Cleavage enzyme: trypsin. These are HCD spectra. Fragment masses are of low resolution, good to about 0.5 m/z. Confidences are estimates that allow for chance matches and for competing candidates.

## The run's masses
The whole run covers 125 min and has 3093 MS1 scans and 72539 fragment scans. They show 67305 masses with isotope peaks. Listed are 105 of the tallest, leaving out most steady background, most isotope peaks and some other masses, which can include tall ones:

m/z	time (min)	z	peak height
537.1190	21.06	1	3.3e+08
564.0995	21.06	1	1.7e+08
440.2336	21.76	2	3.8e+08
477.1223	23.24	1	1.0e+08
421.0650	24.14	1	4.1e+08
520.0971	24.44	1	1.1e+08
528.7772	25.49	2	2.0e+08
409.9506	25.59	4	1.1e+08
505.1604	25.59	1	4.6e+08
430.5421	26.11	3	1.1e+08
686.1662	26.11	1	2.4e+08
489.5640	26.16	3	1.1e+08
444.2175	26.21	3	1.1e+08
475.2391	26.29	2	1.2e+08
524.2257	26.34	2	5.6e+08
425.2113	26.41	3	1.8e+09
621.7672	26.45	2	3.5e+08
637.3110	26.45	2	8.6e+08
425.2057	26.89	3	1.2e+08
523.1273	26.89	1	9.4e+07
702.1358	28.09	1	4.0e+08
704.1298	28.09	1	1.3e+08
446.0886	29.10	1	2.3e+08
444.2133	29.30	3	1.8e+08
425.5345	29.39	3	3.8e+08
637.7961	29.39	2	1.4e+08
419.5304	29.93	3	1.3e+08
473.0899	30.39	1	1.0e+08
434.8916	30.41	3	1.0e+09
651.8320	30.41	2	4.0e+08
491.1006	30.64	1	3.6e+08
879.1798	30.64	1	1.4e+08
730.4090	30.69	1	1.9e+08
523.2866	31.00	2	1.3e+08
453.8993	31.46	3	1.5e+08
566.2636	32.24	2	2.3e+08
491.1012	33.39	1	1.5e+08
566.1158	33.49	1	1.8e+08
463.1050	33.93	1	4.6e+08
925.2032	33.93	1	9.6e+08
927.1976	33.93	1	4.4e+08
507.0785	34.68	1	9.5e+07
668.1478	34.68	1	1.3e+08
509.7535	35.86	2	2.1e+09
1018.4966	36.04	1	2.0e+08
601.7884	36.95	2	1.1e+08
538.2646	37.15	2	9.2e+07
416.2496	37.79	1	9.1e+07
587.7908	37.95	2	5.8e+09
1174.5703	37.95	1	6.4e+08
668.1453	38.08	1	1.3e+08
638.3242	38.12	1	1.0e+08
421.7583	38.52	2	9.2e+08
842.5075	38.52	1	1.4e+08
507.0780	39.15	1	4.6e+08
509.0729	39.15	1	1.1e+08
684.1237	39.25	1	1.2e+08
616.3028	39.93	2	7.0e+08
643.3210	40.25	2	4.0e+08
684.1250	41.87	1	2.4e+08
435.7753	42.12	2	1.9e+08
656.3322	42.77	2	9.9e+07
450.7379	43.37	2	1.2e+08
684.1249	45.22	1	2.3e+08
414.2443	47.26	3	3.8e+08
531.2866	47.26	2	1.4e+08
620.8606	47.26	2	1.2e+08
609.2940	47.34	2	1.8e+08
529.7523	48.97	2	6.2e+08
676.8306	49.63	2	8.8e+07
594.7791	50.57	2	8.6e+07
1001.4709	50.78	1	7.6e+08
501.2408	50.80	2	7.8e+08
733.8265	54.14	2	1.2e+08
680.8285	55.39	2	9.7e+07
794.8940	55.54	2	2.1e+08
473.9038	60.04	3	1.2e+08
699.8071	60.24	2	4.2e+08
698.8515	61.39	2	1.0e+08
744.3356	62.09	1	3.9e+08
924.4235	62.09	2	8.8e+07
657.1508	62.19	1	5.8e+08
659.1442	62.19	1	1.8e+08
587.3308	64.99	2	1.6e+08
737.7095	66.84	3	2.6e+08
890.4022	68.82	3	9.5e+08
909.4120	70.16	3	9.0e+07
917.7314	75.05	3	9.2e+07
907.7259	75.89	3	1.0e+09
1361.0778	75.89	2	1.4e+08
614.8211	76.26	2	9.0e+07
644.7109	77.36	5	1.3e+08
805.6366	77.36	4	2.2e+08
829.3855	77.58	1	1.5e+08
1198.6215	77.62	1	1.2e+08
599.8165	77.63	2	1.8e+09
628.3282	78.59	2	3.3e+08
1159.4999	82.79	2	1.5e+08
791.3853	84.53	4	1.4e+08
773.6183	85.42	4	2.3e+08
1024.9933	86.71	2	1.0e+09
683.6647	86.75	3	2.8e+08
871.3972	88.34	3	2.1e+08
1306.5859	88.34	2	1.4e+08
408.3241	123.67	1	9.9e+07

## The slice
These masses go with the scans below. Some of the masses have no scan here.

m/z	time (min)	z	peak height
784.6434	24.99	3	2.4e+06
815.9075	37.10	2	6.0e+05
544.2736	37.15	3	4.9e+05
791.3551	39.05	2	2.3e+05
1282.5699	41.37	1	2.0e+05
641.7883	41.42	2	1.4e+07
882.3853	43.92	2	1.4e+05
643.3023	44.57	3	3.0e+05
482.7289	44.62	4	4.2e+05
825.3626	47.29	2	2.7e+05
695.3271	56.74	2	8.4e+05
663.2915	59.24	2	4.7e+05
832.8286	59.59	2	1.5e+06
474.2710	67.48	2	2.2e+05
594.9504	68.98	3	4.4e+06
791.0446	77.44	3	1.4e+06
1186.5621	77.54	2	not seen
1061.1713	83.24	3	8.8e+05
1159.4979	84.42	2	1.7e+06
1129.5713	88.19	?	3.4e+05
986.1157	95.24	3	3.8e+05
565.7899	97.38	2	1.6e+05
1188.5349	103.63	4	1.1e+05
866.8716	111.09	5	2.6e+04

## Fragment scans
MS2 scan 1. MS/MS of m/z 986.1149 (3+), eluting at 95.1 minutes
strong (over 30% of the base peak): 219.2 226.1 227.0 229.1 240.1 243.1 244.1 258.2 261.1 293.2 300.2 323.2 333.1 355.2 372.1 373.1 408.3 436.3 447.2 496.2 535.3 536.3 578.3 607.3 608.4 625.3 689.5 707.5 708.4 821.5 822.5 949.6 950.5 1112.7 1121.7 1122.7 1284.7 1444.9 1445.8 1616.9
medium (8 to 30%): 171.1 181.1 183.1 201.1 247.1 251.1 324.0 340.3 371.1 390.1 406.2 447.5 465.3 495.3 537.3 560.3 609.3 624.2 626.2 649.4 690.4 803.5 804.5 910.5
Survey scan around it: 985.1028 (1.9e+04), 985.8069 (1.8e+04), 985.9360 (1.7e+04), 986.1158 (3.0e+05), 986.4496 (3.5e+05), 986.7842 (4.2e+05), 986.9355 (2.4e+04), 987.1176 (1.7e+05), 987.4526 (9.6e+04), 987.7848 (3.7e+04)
Ion assignments: 261.1 y2+ +QN, 390.1 y3+ +E, 560.3 y5+ +AV, 689.5 y6+ +E, 495.3 b5+, 608.4 b6+ +I, 707.5 b7+ +V, 821.5 b8+ +N, 1121.7 b11+ +GDQ, 1284.7 b12+ +Y, 1444.9 b13+ +C[Carbamidomethyl], 1616.9 b15+ +GD, 243.1 y2-H2O+, 803.5 b8-H2O+, 804.5 b8-NH3+, 609.3 b6+ isotope, 708.4 b7+ isotope, 822.5 b8+ isotope, 1445.8 b13+ isotope
Leading candidate: ATPPQIVNGDQYC[Carbamidomethyl]GDYELFVEAVEQN (0.90)

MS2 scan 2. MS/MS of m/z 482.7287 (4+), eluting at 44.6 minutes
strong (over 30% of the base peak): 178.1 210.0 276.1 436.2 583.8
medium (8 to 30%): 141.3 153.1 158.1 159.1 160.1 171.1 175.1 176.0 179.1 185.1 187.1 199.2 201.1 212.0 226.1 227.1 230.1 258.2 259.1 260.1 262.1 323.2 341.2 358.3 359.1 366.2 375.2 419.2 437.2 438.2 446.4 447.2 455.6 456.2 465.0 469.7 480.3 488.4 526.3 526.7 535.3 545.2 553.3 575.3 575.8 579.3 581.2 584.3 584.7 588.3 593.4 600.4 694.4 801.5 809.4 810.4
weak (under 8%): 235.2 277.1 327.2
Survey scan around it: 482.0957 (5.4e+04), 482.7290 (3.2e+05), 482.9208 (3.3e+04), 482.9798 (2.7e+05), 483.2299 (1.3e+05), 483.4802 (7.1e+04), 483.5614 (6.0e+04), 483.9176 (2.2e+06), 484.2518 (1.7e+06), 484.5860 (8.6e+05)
Ion assignments: 175.1 y1+ +R, 276.1 y2+ +T, 436.2 y3+ +C[Carbamidomethyl], 535.3 y4+ +V, 230.1 b2+ +DN, 358.3 b3+ +K, 588.3 b5+ +DD, 801.5 b7+ +VN, 469.7 b8++ +H, 526.3 b9++ +L, 583.8 b10++ +D, 158.1 y1-NH3+, 258.2 y2-H2O+, 259.1 y2-NH3+, 419.2 y3-NH3+, 341.2 b3-NH3+, 456.2 b4-NH3+, 437.2 y3+ isotope
Leading candidate: DNKDDVNHLDLNVC[Carbamidomethyl]TR (0.99)

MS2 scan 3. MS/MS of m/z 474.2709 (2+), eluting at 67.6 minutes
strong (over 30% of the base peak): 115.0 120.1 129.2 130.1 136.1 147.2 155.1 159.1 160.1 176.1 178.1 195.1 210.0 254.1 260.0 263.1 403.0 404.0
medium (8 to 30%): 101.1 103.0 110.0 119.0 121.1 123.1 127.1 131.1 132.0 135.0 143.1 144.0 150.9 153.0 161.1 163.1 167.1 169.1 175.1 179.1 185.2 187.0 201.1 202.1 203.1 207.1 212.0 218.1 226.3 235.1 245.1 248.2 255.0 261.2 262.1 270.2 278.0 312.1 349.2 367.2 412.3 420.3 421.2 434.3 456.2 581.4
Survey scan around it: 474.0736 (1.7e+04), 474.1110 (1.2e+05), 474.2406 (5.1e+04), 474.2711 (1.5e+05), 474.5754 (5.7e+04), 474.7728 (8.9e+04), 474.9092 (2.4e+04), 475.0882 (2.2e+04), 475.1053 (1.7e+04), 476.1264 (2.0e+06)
Ion assignments: 147.2 y1+ +K, 248.2 y2+ +T, 434.3 y3+ +W, 581.4 y4+ +F, 155.1 b2+ +PG, 254.1 b3+ +V, 367.2 b4+ +I, 129.2 y1-H2O+, 349.2 b4-H2O+, 127.1 a2+, 226.3 a3+, 120.1 F immonium, 159.1 W immonium
Leading candidate: PGVIFWTK (0.99)

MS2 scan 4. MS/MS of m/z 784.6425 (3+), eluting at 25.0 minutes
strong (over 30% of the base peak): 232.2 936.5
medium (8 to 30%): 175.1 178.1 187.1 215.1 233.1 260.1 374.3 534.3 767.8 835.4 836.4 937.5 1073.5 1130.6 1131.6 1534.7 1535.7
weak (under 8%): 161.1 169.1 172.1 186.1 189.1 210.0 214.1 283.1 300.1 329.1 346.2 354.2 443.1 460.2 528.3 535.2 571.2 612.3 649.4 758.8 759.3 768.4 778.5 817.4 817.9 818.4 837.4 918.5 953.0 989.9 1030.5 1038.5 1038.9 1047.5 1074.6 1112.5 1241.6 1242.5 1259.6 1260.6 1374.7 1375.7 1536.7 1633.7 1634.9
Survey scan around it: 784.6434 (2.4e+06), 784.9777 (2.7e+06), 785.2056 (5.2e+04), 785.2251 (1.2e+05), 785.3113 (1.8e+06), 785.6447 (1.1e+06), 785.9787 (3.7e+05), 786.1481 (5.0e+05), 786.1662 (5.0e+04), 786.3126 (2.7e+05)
Ion assignments: 175.1 y1+ +R, 534.3 y4+ +C[Carbamidomethyl]AQ, 649.4 y5+ +D, 778.5 y6+ +E, 835.4 y7+ +G, 936.5 y8+ +T, 1073.5 y9+ +H, 1130.6 y10+ +G, 1259.6 y11+ +E, 1374.7 y12+ +D, 1534.7 y13+ +C[Carbamidomethyl], 767.8 y13++, 1633.7 y14+ +V, 260.1 b2+ +C[Carbamidomethyl]V, 918.5 y8-H2O+, 1112.5 y10-H2O+, 1241.6 y11-H2O+, 232.2 a2+, 346.2 a3+, 374.3 b3+ or y3+, 535.2 y4+ isotope, 836.4 y7+ isotope, 937.5 y8+ isotope, 1074.6 y9+ isotope, 1131.6 y10+ isotope, 1260.6 y11+ isotope, 1375.7 y12+ isotope, 1535.7 y13+ isotope, 1634.9 y14+ isotope
Leading candidate: C[Carbamidomethyl]VNGQC[Carbamidomethyl]VC[Carbamidomethyl]DEGHTGEDC[Carbamidomethyl]AQR (0.90)

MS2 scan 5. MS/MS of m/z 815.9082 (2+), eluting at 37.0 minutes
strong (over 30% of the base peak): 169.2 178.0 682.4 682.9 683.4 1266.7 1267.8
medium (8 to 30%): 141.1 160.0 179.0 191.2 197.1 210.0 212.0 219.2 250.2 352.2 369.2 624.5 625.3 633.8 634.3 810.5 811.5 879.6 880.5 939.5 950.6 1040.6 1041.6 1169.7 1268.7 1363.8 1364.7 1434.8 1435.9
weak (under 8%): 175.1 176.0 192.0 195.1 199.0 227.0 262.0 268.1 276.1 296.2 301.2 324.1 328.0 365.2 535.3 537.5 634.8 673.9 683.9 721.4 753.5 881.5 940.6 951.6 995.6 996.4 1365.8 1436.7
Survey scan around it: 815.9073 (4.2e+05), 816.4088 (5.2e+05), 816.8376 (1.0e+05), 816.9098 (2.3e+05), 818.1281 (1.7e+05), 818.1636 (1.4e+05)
Ion assignments: 175.1 y1+ +R, 369.2 y3+ +PP, 537.5 y5+ +PA, 624.5 y6+ +S, 753.5 y7+ +E, 810.5 y8+ +G, 939.5 y9+ +E, 1040.6 y10+ +T, 1169.7 y11+ +E, 1266.7 y12+ +P, 633.8 y12++, 1363.8 y13+ +P, 682.4 y13++, 1434.8 y14+ +A, 197.1 b2+ +VP, 268.1 b3+ +A, 365.2 b4+ +P, 352.2 y3-NH3+, 250.2 b3-H2O+, 169.2 a2+, 811.5 y8+ isotope, 940.6 y9+ isotope, 1041.6 y10+ isotope, 1267.8 y12+ isotope, 1364.7 y13+ isotope, 1435.9 y14+ isotope
Leading candidate: VPAPPETEGESPAPPR (0.99)

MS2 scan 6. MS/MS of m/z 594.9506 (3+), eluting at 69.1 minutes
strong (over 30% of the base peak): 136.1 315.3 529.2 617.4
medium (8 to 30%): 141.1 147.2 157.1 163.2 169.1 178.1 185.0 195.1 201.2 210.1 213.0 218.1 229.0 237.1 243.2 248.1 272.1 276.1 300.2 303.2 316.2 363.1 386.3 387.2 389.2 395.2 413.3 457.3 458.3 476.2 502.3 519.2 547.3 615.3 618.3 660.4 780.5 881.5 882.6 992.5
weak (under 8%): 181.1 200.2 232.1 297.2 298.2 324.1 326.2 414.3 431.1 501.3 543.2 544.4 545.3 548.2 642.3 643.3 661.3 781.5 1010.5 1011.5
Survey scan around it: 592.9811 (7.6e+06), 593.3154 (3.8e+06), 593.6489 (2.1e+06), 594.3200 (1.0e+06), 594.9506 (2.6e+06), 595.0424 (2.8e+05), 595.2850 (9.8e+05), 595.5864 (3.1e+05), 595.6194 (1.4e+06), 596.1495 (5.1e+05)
Ion assignments: 147.2 y1+ +K, 218.1 y2+ +A, 315.3 y3+ +P, 386.3 y4+ +A, 457.3 y5+ +A, 617.4 y6+ +C[Carbamidomethyl], 780.5 y7+ +Y, 881.5 y8+ +T, 1010.5 y9+ +E, 248.1 b2+ +SC[Carbamidomethyl], 363.1 b3+ +D, 476.2 b4+ +L, 547.3 b5+ +A, 660.4 b6+ +L, 502.3 b9++ +LET, 200.2 y2-H2O+, 201.2 y2-NH3+, 297.2 y3-H2O+, 992.5 y9-H2O+, 529.2 b5-H2O+, 642.3 b6-H2O+, 136.1 Y immonium, 548.2 b5+ isotope, 618.3 y6+ isotope, 661.3 b6+ isotope, 781.5 y7+ isotope, 882.6 y8+ isotope
Leading candidate: SC[Carbamidomethyl]DLALLETYC[Carbamidomethyl]AAPAK (0.99)

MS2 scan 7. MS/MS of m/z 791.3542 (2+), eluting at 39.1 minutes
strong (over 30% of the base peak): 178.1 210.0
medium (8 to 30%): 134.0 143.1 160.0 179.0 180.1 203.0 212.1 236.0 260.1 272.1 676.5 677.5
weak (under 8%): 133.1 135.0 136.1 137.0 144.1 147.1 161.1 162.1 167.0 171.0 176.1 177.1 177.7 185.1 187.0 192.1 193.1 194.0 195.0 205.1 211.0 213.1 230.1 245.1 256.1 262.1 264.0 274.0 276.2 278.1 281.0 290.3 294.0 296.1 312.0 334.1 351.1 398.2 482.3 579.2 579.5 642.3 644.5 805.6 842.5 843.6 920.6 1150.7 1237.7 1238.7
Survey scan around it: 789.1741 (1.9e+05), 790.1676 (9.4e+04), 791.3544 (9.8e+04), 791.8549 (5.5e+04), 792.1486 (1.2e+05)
Ion assignments: 272.1 y2+ +PR, 482.3 y4+ +PL, 579.5 y5+ +P, 676.5 y6+ +P, 805.6 y7+ +E, 920.6 y8+ +D, 1150.7 y10+ +DD, 1237.7 y11+ +S, 143.1 b2+ +AA, 230.1 b3+ +S, 212.1 b3-H2O+, 677.5 y6+ isotope
Leading candidate: AASDSDDDEPPPLPR (0.90)

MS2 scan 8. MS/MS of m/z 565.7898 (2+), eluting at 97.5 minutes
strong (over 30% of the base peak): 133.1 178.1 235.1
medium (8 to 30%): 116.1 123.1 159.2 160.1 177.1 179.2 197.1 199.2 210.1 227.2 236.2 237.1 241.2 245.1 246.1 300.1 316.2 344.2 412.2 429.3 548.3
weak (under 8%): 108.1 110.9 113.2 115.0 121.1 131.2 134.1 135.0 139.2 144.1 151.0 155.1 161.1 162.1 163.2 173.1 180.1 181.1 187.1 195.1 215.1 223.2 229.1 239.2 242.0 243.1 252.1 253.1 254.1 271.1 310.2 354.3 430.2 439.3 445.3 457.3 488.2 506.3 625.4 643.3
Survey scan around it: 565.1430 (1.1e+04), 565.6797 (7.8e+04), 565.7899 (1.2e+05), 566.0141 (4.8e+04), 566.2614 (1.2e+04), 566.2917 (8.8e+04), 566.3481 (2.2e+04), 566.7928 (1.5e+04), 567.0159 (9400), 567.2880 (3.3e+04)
Ion assignments: 133.1 y1+ +N, 245.1 b2+ +ED, 344.2 b3+ +V, 457.3 b4+ +I, 643.3 b5+ +W, 115.0 y1-H2O+, 116.1 y1-NH3+, 227.2 b2-H2O+, 439.3 b4-H2O+, 316.2 a3+, 159.2 W immonium
Leading candidate: EDVIWELLN (0.99)

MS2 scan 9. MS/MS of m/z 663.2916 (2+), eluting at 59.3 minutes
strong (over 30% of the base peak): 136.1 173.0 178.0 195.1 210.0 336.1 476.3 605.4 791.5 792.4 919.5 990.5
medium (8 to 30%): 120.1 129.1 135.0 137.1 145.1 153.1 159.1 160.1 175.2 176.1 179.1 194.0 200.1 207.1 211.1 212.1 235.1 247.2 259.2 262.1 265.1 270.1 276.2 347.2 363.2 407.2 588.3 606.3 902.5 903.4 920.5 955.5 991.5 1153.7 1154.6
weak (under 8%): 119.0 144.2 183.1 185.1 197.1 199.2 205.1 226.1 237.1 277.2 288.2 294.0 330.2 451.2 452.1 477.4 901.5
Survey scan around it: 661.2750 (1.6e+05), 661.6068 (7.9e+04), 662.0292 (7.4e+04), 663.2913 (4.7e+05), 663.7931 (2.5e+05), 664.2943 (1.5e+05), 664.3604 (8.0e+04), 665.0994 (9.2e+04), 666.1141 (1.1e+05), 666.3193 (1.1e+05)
Ion assignments: 175.2 y1+ +R, 276.2 y2+ +T, 347.2 y3+ +A, 476.3 y4+ +E, 605.4 y5+ +E, 791.5 y6+ +W, 919.5 y7+ +Q, 990.5 y8+ +A, 1153.7 y9+ +Y, 173.0 b1+ +[Carbamyl]-E, 336.1 b2+ +Y, 407.2 b3+ +A, 259.2 y2-NH3+, 330.2 y3-NH3+, 588.3 y5-NH3+, 901.5 y7-H2O+, 902.5 y7-NH3+, 451.2 y7-H2O++, 145.1 a1+, 136.1 Y immonium, 159.1 W immonium, 477.4 y4+ isotope, 606.3 y5+ isotope, 792.4 y6+ isotope, 903.4 y7-NH3+ isotope, 920.5 y7+ isotope, 991.5 y8+ isotope, 1154.6 y9+ isotope
Leading candidate: [Carbamyl]-EYAQWEEATR (0.90)

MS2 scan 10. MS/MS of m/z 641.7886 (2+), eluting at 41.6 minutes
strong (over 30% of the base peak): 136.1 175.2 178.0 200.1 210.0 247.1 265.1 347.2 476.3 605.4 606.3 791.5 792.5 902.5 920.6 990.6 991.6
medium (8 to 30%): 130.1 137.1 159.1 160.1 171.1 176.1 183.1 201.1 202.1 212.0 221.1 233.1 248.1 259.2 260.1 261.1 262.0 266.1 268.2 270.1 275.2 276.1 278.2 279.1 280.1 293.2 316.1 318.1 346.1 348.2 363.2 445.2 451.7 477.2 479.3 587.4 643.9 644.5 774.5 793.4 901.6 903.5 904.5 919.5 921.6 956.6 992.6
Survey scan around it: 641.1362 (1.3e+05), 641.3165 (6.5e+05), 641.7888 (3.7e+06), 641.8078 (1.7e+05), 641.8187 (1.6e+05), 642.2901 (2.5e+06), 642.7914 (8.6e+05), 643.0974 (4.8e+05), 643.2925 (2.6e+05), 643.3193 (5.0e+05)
Against scan 9, this peptide measures about 43.01 Da lighter. Recurring here: scan 9's y1+, y3+, y4+, y5+, y6+, y7+ and y8+. Shifted by that mass: that scan's b2+ to 293.2.
Ion assignments: 175.2 y1+ +R, 347.2 y3+ +AT, 476.3 y4+ +E, 605.4 y5+ +E, 791.5 y6+ +W, 919.5 y7+ +Q, 990.6 y8+ +A, 293.2 b2+ +EY, 259.2 y2-NH3+, 587.4 y5-H2O+, 774.5 y6-NH3+, 275.2 b2-H2O+, 346.1 b3-H2O+, 265.1 a2+, 136.1 Y immonium, 159.1 W immonium, 477.2 y4+ isotope, 606.3 y5+ isotope
Leading candidate: EYAQWEEATR (0.99)

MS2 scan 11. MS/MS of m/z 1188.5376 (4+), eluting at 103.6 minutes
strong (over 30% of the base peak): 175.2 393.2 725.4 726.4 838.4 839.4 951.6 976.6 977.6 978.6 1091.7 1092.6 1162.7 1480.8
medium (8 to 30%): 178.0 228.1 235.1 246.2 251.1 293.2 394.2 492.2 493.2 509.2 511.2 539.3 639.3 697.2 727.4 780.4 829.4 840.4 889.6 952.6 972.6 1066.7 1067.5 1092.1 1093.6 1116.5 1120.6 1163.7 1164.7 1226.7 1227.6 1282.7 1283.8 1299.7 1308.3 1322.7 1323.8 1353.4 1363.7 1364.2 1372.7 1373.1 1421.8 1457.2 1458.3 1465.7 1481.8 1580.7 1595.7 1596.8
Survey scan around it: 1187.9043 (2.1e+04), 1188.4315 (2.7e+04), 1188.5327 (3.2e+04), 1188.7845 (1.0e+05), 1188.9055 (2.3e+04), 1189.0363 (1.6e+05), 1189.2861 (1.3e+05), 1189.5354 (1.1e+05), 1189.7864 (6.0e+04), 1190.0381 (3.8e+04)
Ion assignments: 175.2 y1+ +R, 246.2 y2+ +A, 393.2 y3+ +F, 889.6 y7+, 976.6 y8+ +S, 1091.7 y9+ +D, 1162.7 y10+ +A, 1322.7 y11+ +C[Carbamidomethyl], 1480.8 y13+ +GT, 1595.7 y14+ +D, 1226.7 y21++, 1308.3 y22++ +Y, 1421.8 y24++ +VQ, 539.3 b5+, 725.4 b6+ +W, 838.4 b7+ +I, 951.6 b8+ +I, 1066.7 b9+ +D, 1282.7 b11+ +TD, 839.4 b7+ isotope, 952.6 b8+ isotope, 977.6 y8+ isotope, 1163.7 y10+ isotope, 1283.8 b11+ isotope, 1323.8 y11+ isotope, 1481.8 y13+ isotope
Leading candidate: GNDDHWIIDTDYETYAVQYSC[Carbamidomethyl]RLLNLDGTC[Carbamidomethyl]ADSYSFVFAR (0.99)

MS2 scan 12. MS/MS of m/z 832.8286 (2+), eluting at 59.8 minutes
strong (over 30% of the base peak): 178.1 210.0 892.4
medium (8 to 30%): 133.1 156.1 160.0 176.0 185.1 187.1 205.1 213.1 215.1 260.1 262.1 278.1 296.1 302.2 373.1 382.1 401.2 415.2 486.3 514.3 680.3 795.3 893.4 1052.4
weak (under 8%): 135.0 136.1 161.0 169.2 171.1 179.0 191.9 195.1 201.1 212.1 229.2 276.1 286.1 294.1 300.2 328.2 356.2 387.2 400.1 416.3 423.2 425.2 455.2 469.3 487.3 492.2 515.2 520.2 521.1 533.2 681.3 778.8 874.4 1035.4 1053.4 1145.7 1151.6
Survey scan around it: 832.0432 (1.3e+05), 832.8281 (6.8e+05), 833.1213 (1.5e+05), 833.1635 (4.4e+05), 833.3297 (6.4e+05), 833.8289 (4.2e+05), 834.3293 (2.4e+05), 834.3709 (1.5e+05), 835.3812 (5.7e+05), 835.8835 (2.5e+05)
Ion assignments: 156.1 y1+ +H, 213.1 y2+ +G, 373.1 y3+ +C[Carbamidomethyl], 533.2 y4+ +C[Carbamidomethyl], 680.3 y5+ +F, 795.3 y6+ +D, 892.4 y7+ +P, 1052.4 y8+ +C[Carbamidomethyl], 1151.6 y9+ +V, 215.1 b2+ +VD, 286.1 b3+ +A, 401.2 b4+ +D, 514.3 b5+ +L, 195.1 y2-H2O+, 356.2 y3-NH3+, 874.4 y7-H2O+, 187.1 a2+, 486.3 a5+, 681.3 y5+ isotope, 893.4 y7+ isotope, 1053.4 y8+ isotope
Leading candidate: VDADLVC[Carbamidomethyl]PDFC[Carbamidomethyl]C[Carbamidomethyl]GH (0.99)

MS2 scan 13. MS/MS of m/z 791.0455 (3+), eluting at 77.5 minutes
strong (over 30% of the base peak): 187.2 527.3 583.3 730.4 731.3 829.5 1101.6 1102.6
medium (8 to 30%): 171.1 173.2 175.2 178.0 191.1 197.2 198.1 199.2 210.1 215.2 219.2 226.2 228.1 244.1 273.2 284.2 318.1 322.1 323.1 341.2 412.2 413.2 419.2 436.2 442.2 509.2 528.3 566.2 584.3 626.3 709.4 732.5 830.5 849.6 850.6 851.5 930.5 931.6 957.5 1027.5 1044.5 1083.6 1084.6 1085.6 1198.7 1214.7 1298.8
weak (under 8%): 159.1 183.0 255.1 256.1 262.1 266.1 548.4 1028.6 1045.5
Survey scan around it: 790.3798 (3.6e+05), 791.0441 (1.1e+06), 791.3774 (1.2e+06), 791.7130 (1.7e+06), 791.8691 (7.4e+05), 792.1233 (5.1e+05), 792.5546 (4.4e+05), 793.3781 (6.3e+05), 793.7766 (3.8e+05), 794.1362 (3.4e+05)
Ion assignments: 175.2 y1+ +R, 436.2 y3+ +TC[Carbamidomethyl], 583.3 y4+ +F, 730.4 y5+ +F, 829.5 y6+ +V, 930.5 y7+ +T, 1044.5 y8+ +N, 1101.6 y9+ +G, 1214.7 y10+ +L, 215.2 b2+ +IT, 957.5 b9+, 419.2 y3-NH3+, 1027.5 y8-NH3+, 1083.6 y9-H2O+, 849.6 y15-H2O++, 197.2 b2-H2O+, 284.2 b3-H2O+, 187.2 a2+, 584.3 y4+ isotope, 731.3 y5+ isotope, 830.5 y6+ isotope, 931.6 y7+ isotope, 1028.6 y8-NH3+ isotope, 1045.5 y8+ isotope
Leading candidate: ITSEPQDADVTLGNTVFFTC[Carbamidomethyl]R (0.99)

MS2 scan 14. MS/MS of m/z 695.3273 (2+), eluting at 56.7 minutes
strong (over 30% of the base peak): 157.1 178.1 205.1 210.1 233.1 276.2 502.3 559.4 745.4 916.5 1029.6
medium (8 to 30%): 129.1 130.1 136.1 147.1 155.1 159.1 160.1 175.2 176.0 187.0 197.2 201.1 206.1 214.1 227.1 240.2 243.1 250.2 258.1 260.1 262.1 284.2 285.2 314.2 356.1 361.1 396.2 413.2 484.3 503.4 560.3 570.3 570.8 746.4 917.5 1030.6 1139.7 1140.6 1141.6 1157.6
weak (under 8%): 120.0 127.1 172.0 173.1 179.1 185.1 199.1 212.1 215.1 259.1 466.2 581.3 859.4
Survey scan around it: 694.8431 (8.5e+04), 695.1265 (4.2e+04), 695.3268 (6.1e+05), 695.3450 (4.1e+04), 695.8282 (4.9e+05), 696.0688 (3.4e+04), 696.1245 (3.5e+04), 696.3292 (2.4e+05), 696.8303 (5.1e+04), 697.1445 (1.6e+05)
Ion assignments: 147.1 y1+ +K, 276.2 y2+ +E, 502.3 y4+ +PE, 559.4 y5+ +G, 745.4 y6+ +W, 859.4 y7+ +N, 916.5 y8+ +G, 1029.6 y9+ +L, 1157.6 y10+ +Q, 233.1 b2+ +TM, 361.1 b3+ +Q, 129.1 y1-H2O+, 1140.6 y10-NH3+, 205.1 a2+, 159.1 W immonium, 560.3 y5+ isotope, 746.4 y6+ isotope, 917.5 y8+ isotope, 1030.6 y9+ isotope, 1141.6 y10-NH3+ isotope
Leading candidate: TMQLGNWGPEEK (0.99)

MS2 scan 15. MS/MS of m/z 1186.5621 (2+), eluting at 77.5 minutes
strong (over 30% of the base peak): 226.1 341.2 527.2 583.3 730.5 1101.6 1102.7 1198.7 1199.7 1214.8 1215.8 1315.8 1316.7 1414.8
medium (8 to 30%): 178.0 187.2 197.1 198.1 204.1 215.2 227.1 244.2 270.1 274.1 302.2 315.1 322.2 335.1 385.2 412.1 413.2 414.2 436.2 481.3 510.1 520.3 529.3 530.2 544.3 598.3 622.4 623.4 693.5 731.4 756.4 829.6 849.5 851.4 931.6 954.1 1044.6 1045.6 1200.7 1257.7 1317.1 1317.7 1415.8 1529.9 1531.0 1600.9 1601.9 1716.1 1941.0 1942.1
Ion assignments: 335.1 y2+ +C[Carbamidomethyl]R, 436.2 y3+ +T, 583.3 y4+ +F, 730.5 y5+ +F, 829.6 y6+ +V, 1044.6 y8+ +NT, 1101.6 y9+ +G, 1214.8 y10+ +L, 1315.8 y11+ +T, 1414.8 y12+ +V, 1529.9 y13+ +D, 1600.9 y14+ +A, 1716.1 y15+ +D, 1941.0 y17+ +PQ, 215.2 b2+ +IT, 302.2 b3+ +S, 849.5 y15-H2O++, 197.1 b2-H2O+, 187.2 a2+, 731.4 y5+ isotope, 1102.7 y9+ isotope, 1215.8 y10+ isotope, 1316.7 y11+ isotope, 1415.8 y12+ isotope, 1531.0 y13+ isotope
Leading candidate: ITSEPQDADVTLGNTVFFTC[Carbamidomethyl]R picked at isotope +1 (0.60) or ITSEPQ[Deamidated]DADVTLGNTVFFTC[Carbamidomethyl]R (0.30) or ITSEPQDADVTLGN[Deamidated]TVFFTC[Carbamidomethyl]R (0.05)
A deamidated peptide is hard to tell from a heavier isotope of the unmodified one.

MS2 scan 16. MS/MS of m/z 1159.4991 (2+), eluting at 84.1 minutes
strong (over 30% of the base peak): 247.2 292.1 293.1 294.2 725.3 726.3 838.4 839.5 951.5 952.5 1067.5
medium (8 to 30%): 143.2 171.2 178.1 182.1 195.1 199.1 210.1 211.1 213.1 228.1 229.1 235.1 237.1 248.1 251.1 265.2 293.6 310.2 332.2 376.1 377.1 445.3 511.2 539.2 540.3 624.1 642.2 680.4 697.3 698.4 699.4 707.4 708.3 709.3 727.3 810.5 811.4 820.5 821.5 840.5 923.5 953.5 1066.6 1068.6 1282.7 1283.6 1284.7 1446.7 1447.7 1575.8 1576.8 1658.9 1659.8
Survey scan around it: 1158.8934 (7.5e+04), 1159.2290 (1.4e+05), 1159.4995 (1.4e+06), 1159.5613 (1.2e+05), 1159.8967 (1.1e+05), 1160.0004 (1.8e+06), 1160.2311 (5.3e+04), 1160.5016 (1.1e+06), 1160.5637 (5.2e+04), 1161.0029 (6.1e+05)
Relative to scan 11, this peptide measures about 2433.14 Da lighter. The peaks in common include scan 11's b5+, b6+, b7+, b8+, b9+ and b11+.
Ion assignments: 182.1 y1+ +Y, 310.2 y2+ +Q, 539.2 b5+, 725.3 b6+ +W, 838.4 b7+ +I, 951.5 b8+ +I, 1066.6 b9+ +D, 1282.7 b11+ +TD, 292.1 y2-H2O+, 707.4 b6-H2O+, 820.5 b7-H2O+, 511.2 a5+, 697.3 a6+, 810.5 a7+, 923.5 a8+
Leading candidate: GNDDHWIIDTDYETYAVQY (0.90)

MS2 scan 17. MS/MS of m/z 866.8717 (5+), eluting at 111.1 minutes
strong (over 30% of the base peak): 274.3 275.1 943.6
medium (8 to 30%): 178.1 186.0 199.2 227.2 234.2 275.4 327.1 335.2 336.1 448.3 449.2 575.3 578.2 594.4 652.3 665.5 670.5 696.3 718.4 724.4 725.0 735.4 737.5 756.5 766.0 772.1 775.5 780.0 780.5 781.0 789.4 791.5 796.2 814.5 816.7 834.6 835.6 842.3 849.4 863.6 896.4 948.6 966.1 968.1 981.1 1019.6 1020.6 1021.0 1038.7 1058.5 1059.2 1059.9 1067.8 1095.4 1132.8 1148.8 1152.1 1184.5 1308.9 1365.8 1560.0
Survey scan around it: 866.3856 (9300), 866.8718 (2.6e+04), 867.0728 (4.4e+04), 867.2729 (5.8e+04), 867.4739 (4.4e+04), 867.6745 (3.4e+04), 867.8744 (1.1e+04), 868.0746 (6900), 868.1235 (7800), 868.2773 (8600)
Ion assignments: 234.2 y2+ +SK, 335.2 y3+ +T, 448.3 y4+ +L, 274.3 y5++ +V, 735.4 y7+ +ST, 834.6 y8+ +V, 948.6 y9+ +N, 1019.6 y10+ +A, 1132.8 y11+ +L, 966.1 y18++, 227.2 b2+ +LL, 863.6 b8+, 1148.8 b11+ +TLA, 1308.9 b12+ +C[Carbamidomethyl], 780.0 b14++ +HL, 718.4 y7-NH3+, 199.2 a2+, 835.6 a8+, 1020.6 y10+ isotope
Leading candidate: LLSHSLLVTLAC[Carbamidomethyl]HLPNDFTPAVHASLDKFLANVSTVLTSK (0.90)

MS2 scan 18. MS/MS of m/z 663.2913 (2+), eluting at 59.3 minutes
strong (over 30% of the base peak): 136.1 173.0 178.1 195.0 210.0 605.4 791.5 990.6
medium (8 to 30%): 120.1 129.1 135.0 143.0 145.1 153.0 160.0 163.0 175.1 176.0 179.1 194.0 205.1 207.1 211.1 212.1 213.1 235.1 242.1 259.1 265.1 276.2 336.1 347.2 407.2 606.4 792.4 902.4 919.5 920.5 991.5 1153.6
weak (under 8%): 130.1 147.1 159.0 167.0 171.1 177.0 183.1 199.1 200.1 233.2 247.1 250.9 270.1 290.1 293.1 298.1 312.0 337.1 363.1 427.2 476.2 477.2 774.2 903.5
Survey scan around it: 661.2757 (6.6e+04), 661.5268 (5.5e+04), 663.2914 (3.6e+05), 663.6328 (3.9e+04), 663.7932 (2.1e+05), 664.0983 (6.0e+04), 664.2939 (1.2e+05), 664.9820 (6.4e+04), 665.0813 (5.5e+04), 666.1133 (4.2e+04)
The same precursor as scan 9 and at about the same time. Recurring here: scan 9's y2+, y3+, y4+, y5+, y6+, y7+, y8+ and y9+.
Ion assignments: 175.1 y1+ +R, 276.2 y2+ +T, 347.2 y3+ +A, 476.2 y4+ +E, 605.4 y5+ +E, 791.5 y6+ +W, 919.5 y7+ +Q, 990.6 y8+ +A, 1153.6 y9+ +Y, 173.0 b1+ +[Carbamyl]-E, 336.1 b2+ +Y, 407.2 b3+ +A, 902.4 y7-NH3+, 145.1 a1+, 136.1 Y immonium, 159.0 W immonium, 606.4 y5+ isotope, 792.4 y6+ isotope, 903.5 y7-NH3+ isotope, 920.5 y7+ isotope, 991.5 y8+ isotope
Leading candidate: [Carbamyl]-EYAQWEEATR (0.90)

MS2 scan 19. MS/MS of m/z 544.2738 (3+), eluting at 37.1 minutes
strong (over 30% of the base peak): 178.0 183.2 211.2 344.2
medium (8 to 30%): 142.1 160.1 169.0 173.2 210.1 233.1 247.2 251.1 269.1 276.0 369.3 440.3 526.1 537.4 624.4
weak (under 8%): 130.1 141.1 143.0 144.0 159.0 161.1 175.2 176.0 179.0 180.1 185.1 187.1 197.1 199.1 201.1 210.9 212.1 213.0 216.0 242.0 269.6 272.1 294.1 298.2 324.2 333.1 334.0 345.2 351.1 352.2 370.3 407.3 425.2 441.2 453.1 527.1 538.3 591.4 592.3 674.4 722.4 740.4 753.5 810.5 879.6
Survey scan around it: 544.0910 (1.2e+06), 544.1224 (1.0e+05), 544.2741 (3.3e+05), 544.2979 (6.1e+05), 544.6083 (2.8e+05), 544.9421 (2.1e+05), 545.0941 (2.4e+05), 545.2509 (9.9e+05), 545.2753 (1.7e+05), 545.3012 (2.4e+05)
Same neutral mass as scan 5, in a different charge state and at about the same time. Shared peaks include that scan's b2+, y1+, y3+, y5+, y6+, y7+ and y8+.
Ion assignments: 175.2 y1+ +R, 272.1 y2+ +P, 369.3 y3+ +P, 440.3 y4+ +A, 537.4 y5+ +P, 269.1 y5++, 624.4 y6+ +S, 753.5 y7+ +E, 810.5 y8+ +G, 197.1 b2+ +VP, 183.2 b4++ +AP, 591.4 b6+ +PE, 169.0 a2+, 370.3 y3+ isotope, 441.2 y4+ isotope, 538.3 y5+ isotope
Leading candidate: VPAPPETEGESPAPPR (0.99)

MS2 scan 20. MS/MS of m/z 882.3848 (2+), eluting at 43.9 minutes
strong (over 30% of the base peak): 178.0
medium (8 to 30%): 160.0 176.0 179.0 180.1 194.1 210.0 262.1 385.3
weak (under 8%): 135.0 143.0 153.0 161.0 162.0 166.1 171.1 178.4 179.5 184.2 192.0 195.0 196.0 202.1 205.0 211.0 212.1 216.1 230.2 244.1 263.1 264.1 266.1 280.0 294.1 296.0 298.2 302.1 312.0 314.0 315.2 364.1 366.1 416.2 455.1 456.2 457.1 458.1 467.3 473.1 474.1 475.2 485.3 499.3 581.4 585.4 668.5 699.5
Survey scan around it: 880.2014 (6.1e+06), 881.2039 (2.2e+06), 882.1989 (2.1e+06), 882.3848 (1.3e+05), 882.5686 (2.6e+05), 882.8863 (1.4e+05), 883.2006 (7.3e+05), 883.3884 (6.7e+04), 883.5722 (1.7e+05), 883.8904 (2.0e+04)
Ion assignments: 473.1 y4+, 212.1 y2-H2O+, 298.2 b3-NH3+, 474.1 y4+ isotope
Leading candidate: ADQFANEWGQSGKDPN (0.35)

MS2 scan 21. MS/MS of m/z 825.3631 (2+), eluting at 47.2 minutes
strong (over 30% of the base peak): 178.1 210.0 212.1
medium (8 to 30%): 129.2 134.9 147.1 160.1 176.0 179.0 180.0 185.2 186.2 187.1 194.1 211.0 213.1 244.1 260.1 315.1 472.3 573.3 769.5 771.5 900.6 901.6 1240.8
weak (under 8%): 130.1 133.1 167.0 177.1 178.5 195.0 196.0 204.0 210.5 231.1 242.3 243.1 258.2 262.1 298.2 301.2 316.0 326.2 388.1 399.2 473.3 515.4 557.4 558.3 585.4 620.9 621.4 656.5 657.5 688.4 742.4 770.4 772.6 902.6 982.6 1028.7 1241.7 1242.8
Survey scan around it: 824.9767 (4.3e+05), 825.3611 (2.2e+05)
Ion assignments: 231.1 y2+ +DP, 688.4 y7+, 315.1 b3+ +ADQ, 399.2 y4-NH3+, 298.2 b3-NH3+, 515.4 b5-H2O+
Leading candidate: ADQFANEWGQSGKDP (0.55)

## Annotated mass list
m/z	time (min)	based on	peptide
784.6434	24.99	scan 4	C[Carbamidomethyl]VNGQC[Carbamidomethyl]VC[Carbamidomethyl]DEGHTGEDC[Carbamidomethyl]AQR
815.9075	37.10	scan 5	VPAPPETEGESPAPPR
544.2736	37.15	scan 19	VPAPPETEGESPAPPR
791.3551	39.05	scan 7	AASDSDDDEPPPLPR
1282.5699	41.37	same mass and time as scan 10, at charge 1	EYAQWEEATR
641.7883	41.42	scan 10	EYAQWEEATR
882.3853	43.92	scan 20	ADQFANEWGQSGKDPN (only a guess)
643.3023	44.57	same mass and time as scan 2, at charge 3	DNKDDVNHLDLNVC[Carbamidomethyl]TR
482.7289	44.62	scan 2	DNKDDVNHLDLNVC[Carbamidomethyl]TR
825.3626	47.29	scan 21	ADQFANEWGQSGKDP (uncertain)
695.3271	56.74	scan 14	TMQLGNWGPEEK
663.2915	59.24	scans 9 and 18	[Carbamyl]-EYAQWEEATR
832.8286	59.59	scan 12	VDADLVC[Carbamidomethyl]PDFC[Carbamidomethyl]C[Carbamidomethyl]GH
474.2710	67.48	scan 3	PGVIFWTK
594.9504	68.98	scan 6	SC[Carbamidomethyl]DLALLETYC[Carbamidomethyl]AAPAK
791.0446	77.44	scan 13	ITSEPQDADVTLGNTVFFTC[Carbamidomethyl]R
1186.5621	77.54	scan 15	ITSEPQDADVTLGNTVFFTC[Carbamidomethyl]R picked at isotope +1 (uncertain)
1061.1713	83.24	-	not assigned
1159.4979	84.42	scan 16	GNDDHWIIDTDYETYAVQY
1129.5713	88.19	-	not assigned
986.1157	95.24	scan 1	ATPPQIVNGDQYC[Carbamidomethyl]GDYELFVEAVEQN
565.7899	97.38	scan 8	EDVIWELLN
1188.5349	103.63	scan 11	GNDDHWIIDTDYETYAVQYSC[Carbamidomethyl]RLLNLDGTC[Carbamidomethyl]ADSYSFVFAR
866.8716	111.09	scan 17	LLSHSLLVTLAC[Carbamidomethyl]HLPNDFTPAVHASLDKFLANVSTVLTSK